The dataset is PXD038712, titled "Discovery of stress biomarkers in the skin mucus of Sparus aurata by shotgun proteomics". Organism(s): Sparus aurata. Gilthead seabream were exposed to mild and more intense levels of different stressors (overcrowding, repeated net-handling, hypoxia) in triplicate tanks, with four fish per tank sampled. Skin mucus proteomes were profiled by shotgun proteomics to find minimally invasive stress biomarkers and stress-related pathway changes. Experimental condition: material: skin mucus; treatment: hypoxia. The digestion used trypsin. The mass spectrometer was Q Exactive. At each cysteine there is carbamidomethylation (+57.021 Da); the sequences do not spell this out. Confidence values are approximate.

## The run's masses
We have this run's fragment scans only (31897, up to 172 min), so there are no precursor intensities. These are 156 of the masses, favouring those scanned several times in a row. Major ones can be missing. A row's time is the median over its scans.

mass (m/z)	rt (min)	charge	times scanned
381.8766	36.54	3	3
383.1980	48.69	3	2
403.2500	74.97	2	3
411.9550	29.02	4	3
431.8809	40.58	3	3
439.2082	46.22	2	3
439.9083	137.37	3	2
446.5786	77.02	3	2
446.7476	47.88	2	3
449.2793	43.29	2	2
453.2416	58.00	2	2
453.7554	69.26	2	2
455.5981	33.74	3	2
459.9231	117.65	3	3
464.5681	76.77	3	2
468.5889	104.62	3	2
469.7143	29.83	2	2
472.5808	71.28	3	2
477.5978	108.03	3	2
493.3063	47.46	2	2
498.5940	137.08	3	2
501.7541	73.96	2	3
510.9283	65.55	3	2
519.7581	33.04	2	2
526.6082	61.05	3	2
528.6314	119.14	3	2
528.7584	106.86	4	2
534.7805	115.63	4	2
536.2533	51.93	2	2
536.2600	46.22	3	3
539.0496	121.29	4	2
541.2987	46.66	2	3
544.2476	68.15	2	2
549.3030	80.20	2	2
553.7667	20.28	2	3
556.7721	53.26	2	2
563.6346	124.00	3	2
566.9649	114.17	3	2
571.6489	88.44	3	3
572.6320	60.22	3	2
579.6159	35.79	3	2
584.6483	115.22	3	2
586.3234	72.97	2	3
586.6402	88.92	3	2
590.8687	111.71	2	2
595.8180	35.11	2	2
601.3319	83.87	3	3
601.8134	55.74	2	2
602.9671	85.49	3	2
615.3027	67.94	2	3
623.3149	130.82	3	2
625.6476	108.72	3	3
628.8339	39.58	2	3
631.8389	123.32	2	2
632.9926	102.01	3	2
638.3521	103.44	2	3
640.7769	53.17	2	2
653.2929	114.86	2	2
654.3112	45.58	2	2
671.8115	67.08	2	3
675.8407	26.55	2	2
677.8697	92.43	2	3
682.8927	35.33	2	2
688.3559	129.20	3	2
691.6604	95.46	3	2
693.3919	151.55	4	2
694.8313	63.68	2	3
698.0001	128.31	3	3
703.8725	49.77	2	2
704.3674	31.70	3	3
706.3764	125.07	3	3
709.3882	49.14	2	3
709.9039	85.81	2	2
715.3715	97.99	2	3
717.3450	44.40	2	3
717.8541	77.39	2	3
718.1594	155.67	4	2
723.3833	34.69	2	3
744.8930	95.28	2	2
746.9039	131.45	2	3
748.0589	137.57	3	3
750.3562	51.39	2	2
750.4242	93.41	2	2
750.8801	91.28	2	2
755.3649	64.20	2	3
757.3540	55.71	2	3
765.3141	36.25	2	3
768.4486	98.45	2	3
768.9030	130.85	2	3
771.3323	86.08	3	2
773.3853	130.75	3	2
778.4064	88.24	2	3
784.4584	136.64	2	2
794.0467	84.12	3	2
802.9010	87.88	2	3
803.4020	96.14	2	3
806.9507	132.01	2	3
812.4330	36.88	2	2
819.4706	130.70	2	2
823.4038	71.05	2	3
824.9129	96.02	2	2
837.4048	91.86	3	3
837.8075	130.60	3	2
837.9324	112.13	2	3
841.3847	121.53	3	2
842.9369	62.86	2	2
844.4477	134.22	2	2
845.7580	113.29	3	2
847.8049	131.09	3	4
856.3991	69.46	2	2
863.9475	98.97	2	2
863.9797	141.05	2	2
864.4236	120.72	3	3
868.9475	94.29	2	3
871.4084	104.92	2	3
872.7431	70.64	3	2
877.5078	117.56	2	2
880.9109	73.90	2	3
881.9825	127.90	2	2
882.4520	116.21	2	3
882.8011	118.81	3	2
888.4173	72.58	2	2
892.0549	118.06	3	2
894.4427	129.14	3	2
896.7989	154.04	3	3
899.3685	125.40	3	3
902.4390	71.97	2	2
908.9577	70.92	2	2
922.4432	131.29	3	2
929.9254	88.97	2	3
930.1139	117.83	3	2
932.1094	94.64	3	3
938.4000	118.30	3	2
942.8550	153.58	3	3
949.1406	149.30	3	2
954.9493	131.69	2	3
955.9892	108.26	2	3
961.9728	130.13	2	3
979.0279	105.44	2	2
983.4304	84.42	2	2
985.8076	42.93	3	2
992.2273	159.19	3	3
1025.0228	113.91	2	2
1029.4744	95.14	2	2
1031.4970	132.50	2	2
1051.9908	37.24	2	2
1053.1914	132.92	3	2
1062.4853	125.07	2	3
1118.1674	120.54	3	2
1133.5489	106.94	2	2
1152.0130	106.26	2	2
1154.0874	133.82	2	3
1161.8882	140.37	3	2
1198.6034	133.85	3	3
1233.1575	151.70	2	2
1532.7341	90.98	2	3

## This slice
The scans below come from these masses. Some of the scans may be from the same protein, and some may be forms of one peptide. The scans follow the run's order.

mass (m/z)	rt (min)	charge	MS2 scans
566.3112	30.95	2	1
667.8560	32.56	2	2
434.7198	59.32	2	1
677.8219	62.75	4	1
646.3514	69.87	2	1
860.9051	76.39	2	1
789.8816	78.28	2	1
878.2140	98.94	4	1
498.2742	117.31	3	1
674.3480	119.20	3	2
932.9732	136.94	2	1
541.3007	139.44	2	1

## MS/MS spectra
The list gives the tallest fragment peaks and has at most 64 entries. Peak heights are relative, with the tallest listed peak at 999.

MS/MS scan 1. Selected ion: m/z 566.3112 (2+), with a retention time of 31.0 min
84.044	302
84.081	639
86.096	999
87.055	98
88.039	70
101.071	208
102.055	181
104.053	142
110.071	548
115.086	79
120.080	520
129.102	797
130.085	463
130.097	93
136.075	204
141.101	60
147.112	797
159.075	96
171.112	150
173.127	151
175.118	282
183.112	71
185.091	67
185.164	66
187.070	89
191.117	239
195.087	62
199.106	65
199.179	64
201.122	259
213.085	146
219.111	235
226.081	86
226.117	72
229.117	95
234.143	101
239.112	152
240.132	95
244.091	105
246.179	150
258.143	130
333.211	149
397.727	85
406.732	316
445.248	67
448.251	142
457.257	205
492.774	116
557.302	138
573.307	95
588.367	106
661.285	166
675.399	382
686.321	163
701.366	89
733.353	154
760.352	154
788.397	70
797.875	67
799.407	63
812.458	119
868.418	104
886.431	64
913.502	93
ID: FATHSAALSVK
P(correct): 99%
Assignments: y1 147.112, y2 246.179, y3 333.211, y6 588.367, y7 675.399, y8 812.458, y8(2+) 406.732, y9 913.502, y9(2+) 457.257, y10(2+) 492.774, b2 219.111, b7 686.321, b8 799.407, b9 886.431, y1-H2O 129.102, y1-NH3 130.085, y8-H2O(2+) 397.727, y9-H2O(2+) 448.251, b9-H2O 868.418, a2 191.117, p-H2O(2+) 557.302, internal SA 159.075, internal LS-CO 173.127, internal LS-H2O 183.112, internal LS 201.122, internal TH 239.112, imm(K-NH3) 84.081, imm(L/I) 86.096, imm(H) 110.071, imm(F) 120.080

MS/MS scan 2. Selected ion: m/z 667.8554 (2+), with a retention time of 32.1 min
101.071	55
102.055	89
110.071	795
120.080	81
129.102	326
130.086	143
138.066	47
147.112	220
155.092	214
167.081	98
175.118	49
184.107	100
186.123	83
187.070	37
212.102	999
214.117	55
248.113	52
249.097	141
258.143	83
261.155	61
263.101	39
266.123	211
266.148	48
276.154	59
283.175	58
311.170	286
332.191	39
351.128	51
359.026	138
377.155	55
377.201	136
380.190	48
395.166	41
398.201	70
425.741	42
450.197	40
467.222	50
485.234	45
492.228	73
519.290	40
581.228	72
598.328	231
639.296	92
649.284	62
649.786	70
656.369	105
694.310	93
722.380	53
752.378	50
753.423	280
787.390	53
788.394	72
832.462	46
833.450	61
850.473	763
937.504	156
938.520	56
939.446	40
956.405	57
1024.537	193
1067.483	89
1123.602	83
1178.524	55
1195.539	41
ID: PNVSSPPPNLANK
P(correct): 99%
Assignments: y1 147.112, y2 261.155, y3 332.191, y6 656.369, y7 753.423, y8 850.473, y8(2+) 425.741, y9 937.504, y10 1024.537, y11 1123.602, b2 212.102, b3 311.170, b4 398.201, b5 485.234, y1-H2O 129.102, y1-NH3 130.086, y8-NH3 833.450, b4-H2O 380.190, b5-H2O 467.222, a2 184.107, a3 283.175, internal NV-CO 186.123, internal NV 214.117, internal PPPNL 519.290

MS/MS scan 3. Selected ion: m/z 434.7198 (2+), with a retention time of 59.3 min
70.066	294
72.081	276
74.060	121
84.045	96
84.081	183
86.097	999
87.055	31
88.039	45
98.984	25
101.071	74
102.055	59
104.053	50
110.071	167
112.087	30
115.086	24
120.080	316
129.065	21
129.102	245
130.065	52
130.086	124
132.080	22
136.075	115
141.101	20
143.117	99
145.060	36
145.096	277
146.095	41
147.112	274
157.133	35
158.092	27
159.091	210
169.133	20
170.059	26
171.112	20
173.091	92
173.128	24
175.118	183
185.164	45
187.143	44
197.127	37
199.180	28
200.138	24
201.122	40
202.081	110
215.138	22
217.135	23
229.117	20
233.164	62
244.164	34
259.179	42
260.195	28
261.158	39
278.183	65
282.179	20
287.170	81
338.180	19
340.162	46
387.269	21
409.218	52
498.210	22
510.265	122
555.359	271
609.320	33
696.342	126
ID: TAWTFSR
P(correct): 99%
Assignments: y1 175.118, y3 409.218, y4 510.265, y5 696.342, b2 173.091, y1-NH3 158.092, y5-NH3(2+) 340.162, a1 74.060, a2 145.096, imm(R-NH3) 112.087, imm(F) 120.080, imm(W) 159.091

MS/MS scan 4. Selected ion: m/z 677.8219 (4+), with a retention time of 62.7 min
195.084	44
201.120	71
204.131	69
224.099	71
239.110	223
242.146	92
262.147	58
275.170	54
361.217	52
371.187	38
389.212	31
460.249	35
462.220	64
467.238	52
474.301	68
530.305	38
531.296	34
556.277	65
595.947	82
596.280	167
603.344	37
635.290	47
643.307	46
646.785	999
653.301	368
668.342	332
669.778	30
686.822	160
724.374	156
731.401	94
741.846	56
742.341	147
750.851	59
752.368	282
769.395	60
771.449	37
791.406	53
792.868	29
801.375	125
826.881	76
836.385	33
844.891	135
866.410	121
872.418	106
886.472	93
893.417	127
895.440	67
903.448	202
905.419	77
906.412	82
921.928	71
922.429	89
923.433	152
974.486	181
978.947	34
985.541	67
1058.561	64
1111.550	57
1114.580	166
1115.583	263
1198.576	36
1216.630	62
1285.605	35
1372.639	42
ID: RFYEGVNGPSTQSSSHAGDQELVSR
P(correct): 99%
Assignments: y2 262.147, y3 361.217, y4 474.301, y5 603.344, y6 731.401, y8 903.448, y9 974.486, y10 1111.550, y10(2+) 556.277, y10(3+) 371.187, y11 1198.576, y12 1285.605, y12(2+) 643.307, y13 1372.639, y13(2+) 686.822, y14(2+) 750.851, y15(2+) 801.375, y16(2+) 844.891, y17(2+) 893.417, y17(3+) 595.947, y18(2+) 921.928, y19(2+) 978.947, b3 467.238, b4 596.280, b5 653.301, b6 752.368, b7 866.410, b8 923.433, b8(2+) 462.220, y14-H2O(2+) 741.846, y14-NH3(2+) 742.341, y15-NH3(2+) 792.868, y16-NH3(2+) 836.385, b5-H2O 635.290, b8-H2O 905.419, b8-NH3 906.412, a6 724.374, a8 895.440, y18(2+) M+1 922.429
Looks chimeric with: HTGPGILSMANAGK/2 at m/z 677.35, with y3 275.170, y4 389.212, y5 460.249, y8 791.406, y11 1058.561, y12 1115.583, y13 1216.630

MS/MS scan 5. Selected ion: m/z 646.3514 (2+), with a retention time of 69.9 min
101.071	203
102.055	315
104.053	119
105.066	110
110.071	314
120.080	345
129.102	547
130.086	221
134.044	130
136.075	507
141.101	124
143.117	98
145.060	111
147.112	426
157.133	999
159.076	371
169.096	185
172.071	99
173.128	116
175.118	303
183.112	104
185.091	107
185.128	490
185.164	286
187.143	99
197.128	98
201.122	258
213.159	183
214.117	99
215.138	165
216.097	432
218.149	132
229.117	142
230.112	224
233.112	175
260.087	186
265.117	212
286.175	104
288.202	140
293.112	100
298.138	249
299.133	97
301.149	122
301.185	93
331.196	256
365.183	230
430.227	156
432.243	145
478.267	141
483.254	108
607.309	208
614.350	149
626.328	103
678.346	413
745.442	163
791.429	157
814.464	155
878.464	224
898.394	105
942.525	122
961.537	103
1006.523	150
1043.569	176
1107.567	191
ID: AITGASLAEIM[+15.9949]AK
P(correct): 99%
Assignments: y1 147.112, y2 218.149, y3 365.183, y4 478.267, y5 607.309, y6 678.346, y7 791.429, y8 878.464, y10 1006.523, y11 1107.567, b2 185.128, b3 286.175, b7 614.350, y1-H2O 129.102, y1-NH3 130.086, y2-NH3 201.122, y3-CH4SO 301.185, y8-CH4SO 814.464, y10-CH4SO 942.525, y11-CH4SO 1043.569, b6-H2O 483.254, a2 157.133, internal GAS 216.097, internal TGA 230.112, imm(E) 102.055, imm(M) 104.053

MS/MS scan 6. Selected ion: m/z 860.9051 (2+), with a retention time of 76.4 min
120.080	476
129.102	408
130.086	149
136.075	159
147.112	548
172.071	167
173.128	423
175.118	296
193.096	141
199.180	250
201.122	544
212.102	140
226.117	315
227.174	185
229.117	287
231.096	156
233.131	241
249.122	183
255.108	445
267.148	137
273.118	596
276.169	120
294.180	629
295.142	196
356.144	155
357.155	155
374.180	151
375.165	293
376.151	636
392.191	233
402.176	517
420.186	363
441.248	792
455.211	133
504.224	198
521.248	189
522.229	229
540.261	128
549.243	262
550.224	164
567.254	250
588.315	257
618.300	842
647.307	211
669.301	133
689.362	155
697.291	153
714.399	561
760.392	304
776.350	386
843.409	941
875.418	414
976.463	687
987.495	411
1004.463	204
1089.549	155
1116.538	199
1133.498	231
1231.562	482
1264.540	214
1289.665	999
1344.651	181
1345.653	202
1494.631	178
ID: LITEMEEVESNEAAR
P(correct): 99%
Assignments: y1 175.118, y6 647.307, y7 776.350, y8 875.418, y9 1004.463, y10 1133.498, y10(2+) 567.254, y11 1264.540, y12(2+) 697.291, y13 1494.631, b2 227.174, a2 199.180

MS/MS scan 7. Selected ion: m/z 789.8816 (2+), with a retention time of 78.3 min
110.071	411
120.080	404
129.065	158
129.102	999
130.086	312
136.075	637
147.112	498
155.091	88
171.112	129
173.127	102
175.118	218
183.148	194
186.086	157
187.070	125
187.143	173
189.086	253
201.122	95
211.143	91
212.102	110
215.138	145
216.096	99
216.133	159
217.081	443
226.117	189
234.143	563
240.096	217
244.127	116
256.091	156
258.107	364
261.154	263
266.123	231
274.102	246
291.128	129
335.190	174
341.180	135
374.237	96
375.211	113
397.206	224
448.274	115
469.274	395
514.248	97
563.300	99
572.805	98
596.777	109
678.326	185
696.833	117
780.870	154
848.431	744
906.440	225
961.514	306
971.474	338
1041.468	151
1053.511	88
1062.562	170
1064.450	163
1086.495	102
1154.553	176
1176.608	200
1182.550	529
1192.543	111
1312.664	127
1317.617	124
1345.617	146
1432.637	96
ID: FARPGTFEFEYSK
P(correct): 95%
Assignments: y1 147.112, y2 234.143, y3 397.206, b3 375.211, b8 906.440, b9 1053.511, b10 1182.550, b11 1345.617, b12 1432.637, y1-H2O 129.102, y1-NH3 130.086, y2-H2O 216.133, a10 1154.553, a11 1317.617, p-H2O(2+) 780.870, imm(F) 120.080, imm(Y) 136.075

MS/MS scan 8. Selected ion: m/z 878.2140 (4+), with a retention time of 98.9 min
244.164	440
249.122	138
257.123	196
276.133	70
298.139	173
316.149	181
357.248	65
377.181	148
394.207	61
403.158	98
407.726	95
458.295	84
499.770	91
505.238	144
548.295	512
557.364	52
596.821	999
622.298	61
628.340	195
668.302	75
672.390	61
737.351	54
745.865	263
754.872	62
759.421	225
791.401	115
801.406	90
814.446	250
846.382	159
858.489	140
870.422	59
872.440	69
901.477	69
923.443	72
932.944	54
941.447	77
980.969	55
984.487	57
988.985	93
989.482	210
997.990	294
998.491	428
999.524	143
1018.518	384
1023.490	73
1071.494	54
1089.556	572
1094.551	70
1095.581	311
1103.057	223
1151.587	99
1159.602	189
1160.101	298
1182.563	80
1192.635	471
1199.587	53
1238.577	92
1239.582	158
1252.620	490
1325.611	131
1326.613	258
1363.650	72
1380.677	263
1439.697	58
ID: GPNQGPHGTPQKPQQNQSLPIIPPPSPGPALTMK
P(correct): 90%
Assignments: y8 814.446, y8(2+) 407.726, y9 901.477, y10(2+) 499.770, y11 1095.581, y11(2+) 548.295, y12 1192.635, y12(2+) 596.821, y17(2+) 858.489, b9 846.382, b11 1071.494, b12 1199.587, b18(2+) 941.447, b19(2+) 997.990, b21(2+) 1103.057, b22(2+) 1159.602, b12-NH3 1182.563, b19-H2O(2+) 988.985, b19-NH3(2+) 989.482, b21-NH3(2+) 1094.551, internal QQ 257.123, b19(2+) M+1 998.491, b22(2+) M+1 1160.101
Looks chimeric with: TFQQYACVSDVTLPK/2 at m/z 878.93, with y2 244.164, b2 249.122, y3 357.248, b3 377.181, y4 458.295, b4 505.238, y5 557.364, b5 668.302, y6 672.390, y7 759.421, y9 1018.518, y10 1089.556, y11 1252.620, y12 1380.677

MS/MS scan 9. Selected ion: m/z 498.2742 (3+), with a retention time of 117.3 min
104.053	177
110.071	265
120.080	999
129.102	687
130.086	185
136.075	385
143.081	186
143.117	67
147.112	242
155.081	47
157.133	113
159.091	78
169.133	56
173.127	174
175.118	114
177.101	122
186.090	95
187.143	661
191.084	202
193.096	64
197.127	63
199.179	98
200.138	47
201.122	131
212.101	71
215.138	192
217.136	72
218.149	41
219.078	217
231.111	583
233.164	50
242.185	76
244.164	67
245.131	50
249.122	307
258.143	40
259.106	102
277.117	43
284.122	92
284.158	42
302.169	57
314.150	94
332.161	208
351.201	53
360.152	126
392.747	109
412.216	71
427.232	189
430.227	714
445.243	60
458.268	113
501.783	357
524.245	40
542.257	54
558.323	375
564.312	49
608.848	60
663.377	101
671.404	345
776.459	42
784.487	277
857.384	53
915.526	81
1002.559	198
ID: EFTLSMLLKPGEK
P(correct): 99%
Assignments: y1 147.112, y4 430.227, y5 558.323, y6 671.404, y7 784.487, y7(2+) 392.747, y8 915.526, y8(2+) 458.268, y9 1002.559, y9(2+) 501.783, y11(2+) 608.848, b2 277.117, y1-H2O 129.102, y1-NH3 130.086, y2-H2O 258.143, y4-H2O 412.216, b2-H2O 259.106, b3-H2O 360.152, a2 249.122, internal PG 155.081, internal LS-CO 173.127, internal TL-CO 187.143, internal SM-CO 191.084, internal TL-H2O 197.127, internal LS 201.122, internal TL 215.138, internal ML-CO 217.136, internal SM 219.078, internal LK 242.185, internal ML 245.131, internal PGE 284.122, internal TLS-H2O 284.158, internal TLS 302.169, internal LSM-H2O 314.150, internal LSM 332.161, internal LSML 445.243, imm(M) 104.053, imm(F) 120.080

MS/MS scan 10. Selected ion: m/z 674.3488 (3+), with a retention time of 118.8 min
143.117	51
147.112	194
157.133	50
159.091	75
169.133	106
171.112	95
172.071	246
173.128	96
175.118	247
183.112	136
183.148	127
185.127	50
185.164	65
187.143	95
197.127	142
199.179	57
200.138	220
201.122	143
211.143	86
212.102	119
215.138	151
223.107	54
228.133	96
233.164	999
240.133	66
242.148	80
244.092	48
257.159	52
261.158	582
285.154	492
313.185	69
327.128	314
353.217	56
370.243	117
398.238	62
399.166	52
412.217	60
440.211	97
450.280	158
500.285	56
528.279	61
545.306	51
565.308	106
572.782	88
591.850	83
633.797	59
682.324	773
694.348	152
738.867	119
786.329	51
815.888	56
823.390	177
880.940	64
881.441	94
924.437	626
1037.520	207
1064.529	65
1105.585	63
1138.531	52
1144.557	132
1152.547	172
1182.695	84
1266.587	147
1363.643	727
ID: LFIGNLPNDITEEDFKR
P(correct): 99%
Assignments: y1 175.118, y3 450.280, y4 565.308, y5 694.348, y6 823.390, y7 924.437, y8 1037.520, y9 1152.547, y10 1266.587, y10(2+) 633.797, y11 1363.643, y11(2+) 682.324, y12(2+) 738.867, y15(2+) 880.940, b2 261.158, b5 545.306, y14-NH3(2+) 815.888, b5-NH3 528.279, a2 233.164, internal IG-CO 143.117, internal IG 171.112, internal GN 172.071, internal LP-CO 183.148, internal IT-CO 187.143, internal IT-H2O 197.127, internal NL-CO 200.138, internal LP 211.143, internal PN 212.102, internal IT 215.138, internal NL 228.133, internal IGN 285.154, internal PND 327.128, internal IGNL 398.238, internal LPND 440.211, y15(2+) M+1 881.441

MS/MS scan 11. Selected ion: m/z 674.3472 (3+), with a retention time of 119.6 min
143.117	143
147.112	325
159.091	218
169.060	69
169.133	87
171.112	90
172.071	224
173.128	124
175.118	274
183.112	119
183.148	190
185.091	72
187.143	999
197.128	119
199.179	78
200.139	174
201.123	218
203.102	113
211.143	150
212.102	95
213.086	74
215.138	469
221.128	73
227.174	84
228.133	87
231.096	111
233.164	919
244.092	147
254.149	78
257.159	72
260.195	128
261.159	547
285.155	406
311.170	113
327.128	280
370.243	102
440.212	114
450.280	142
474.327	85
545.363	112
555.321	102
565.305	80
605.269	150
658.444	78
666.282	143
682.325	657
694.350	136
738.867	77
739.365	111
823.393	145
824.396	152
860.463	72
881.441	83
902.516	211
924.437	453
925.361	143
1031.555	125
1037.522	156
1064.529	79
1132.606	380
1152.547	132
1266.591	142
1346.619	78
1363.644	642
The same precursor as scan 10. Shared peaks include scan 10's y6, y7, y8, y9, y10, y11, y11(2+) and y12(2+).
ID: LFIGNLPNDITEEDFKR
P(correct): 99%
Assignments: y1 175.118, y3 450.280, y4 565.305, y5 694.350, y6 823.393, y7 924.437, y8 1037.522, y9 1152.547, y10 1266.591, y11 1363.644, y11(2+) 682.325, y12(2+) 738.867, y14(2+) 824.396, b2 261.159, y11-NH3 1346.619, a2 233.164, internal IGN 285.155, internal PND 327.128, internal LPND 440.212, y12(2+) M+1 739.365

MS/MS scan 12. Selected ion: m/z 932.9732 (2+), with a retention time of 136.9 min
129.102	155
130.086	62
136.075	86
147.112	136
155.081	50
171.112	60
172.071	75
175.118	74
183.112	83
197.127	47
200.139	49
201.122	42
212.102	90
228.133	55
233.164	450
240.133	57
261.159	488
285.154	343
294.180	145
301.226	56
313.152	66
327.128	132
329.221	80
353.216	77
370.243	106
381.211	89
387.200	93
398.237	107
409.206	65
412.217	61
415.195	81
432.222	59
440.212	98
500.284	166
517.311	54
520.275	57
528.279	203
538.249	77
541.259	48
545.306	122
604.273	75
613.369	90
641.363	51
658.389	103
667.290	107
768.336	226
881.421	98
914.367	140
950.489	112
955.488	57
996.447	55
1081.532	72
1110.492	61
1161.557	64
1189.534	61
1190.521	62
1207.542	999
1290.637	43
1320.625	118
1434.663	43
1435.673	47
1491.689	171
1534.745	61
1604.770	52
Against scan 11, the neutral mass is about 156.09 Da lighter. Recurring here: that scan's b2. Moved by the same mass: that scan's y5 to 538.249 (y4 here), y6 to 667.290 (y5 here), y7 to 768.336 (y6 here), y8 to 881.421 (y7 here), y9 to 996.447 (y8 here).
ID: LFIGNLPNDITEEDFK
P(correct): 99%
Assignments: y1 147.112, y2 294.180, y3 409.206, y4 538.249, y5 667.290, y6 768.336, y7 881.421, y8 996.447, y9 1110.492, y10 1207.542, y10(2+) 604.273, y11 1320.625, y12 1434.663, y13 1491.689, y14 1604.770, b2 261.159, b5 545.306, b6 658.389, y1-H2O 129.102, y1-NH3 130.086, y10-H2O 1189.534, y10-NH3 1190.521, b5-NH3 528.279, b6-NH3 641.363, a2 233.164, a5 517.311, internal IG 171.112, internal GN 172.071, internal NL-CO 200.139, internal PN 212.102, internal NL 228.133, internal IGN 285.154, internal PND 327.128, internal IGNL 398.237, internal FIGN 432.222, internal LPND 440.212, internal PNDIT 541.259, y12 M+1 1435.673

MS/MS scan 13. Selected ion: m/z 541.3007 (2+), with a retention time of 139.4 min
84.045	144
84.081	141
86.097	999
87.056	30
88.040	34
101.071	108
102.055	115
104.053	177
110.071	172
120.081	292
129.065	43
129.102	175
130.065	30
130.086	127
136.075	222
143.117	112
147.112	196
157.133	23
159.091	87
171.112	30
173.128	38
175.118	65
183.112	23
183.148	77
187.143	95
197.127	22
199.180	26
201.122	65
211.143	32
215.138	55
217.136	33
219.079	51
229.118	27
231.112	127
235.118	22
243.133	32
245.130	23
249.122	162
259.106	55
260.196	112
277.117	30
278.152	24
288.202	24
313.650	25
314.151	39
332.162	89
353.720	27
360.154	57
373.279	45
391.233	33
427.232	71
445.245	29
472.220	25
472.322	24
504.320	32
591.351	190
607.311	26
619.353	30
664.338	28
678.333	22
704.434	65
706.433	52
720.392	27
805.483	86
Relative to scan 9, this peptide measures about 411.21 Da lighter. Shared peaks include scan 9's b2 and y1. Shifted by that mass: scan 9's y6 to 260.196 (y2 here), y7 to 373.279 (y3 here), y8 to 504.320 (y4 here), y9 to 591.351 (y5 here).
ID: EFTLSMLLK
P(correct): 99%
Assignments: y1 147.112, y2 260.196, y3 373.279, y4 504.320, y5 591.351, y6 704.434, y7 805.483, b2 277.117, y1-H2O 129.102, y1-NH3 130.086, b2-H2O 259.106, b3-H2O 360.154, a1 102.055, a2 249.122, internal LS-CO 173.128, internal LS-H2O 183.112, internal TL-CO 187.143, internal TL-H2O 197.127, internal LS 201.122, internal TL 215.138, internal ML-CO 217.136, internal SM 219.079, internal ML 245.130, internal LSM-H2O 314.151, internal LSM 332.162, internal LSML 445.245, imm(E-H2O) 84.045, imm(K-NH3) 84.081, imm(L/I) 86.097, imm(M) 104.053, imm(F) 120.081

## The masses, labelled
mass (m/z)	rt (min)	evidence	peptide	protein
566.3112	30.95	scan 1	FATHSAALSVK	sfpq
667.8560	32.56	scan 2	PNVSSPPPNLANK	sfpq
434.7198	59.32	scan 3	TAWTFSR	GLO1
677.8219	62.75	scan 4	RFYEGVNGPSTQSSSHAGDQELVSR	eef1da
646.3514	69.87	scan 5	AITGASLAEIM[+15.9949]AK	RPL24
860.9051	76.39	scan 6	LITEMEEVESNEAAR	ADPRS
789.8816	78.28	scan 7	FARPGTFEFEYSK	sfpq
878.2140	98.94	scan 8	GPNQGPHGTPQKPQQNQSLPIIPPPSPGPALTMK	sfpq
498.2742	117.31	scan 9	EFTLSMLLKPGEK	sfpq
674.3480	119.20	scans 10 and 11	LFIGNLPNDITEEDFKR	sfpq
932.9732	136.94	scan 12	LFIGNLPNDITEEDFK	sfpq
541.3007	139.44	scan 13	EFTLSMLLK	sfpq

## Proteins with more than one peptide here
- Scans 1, 2, 7, 8, 9, 10, 11, 12 and 13: 8 peptides of Splicing factor proline/glutamine-rich (sfpq, A0A671YVS8). These scans cover residues 59-92, 143-155, 265-277, 285-301, 352-362 and 466-478 of its 676 residues.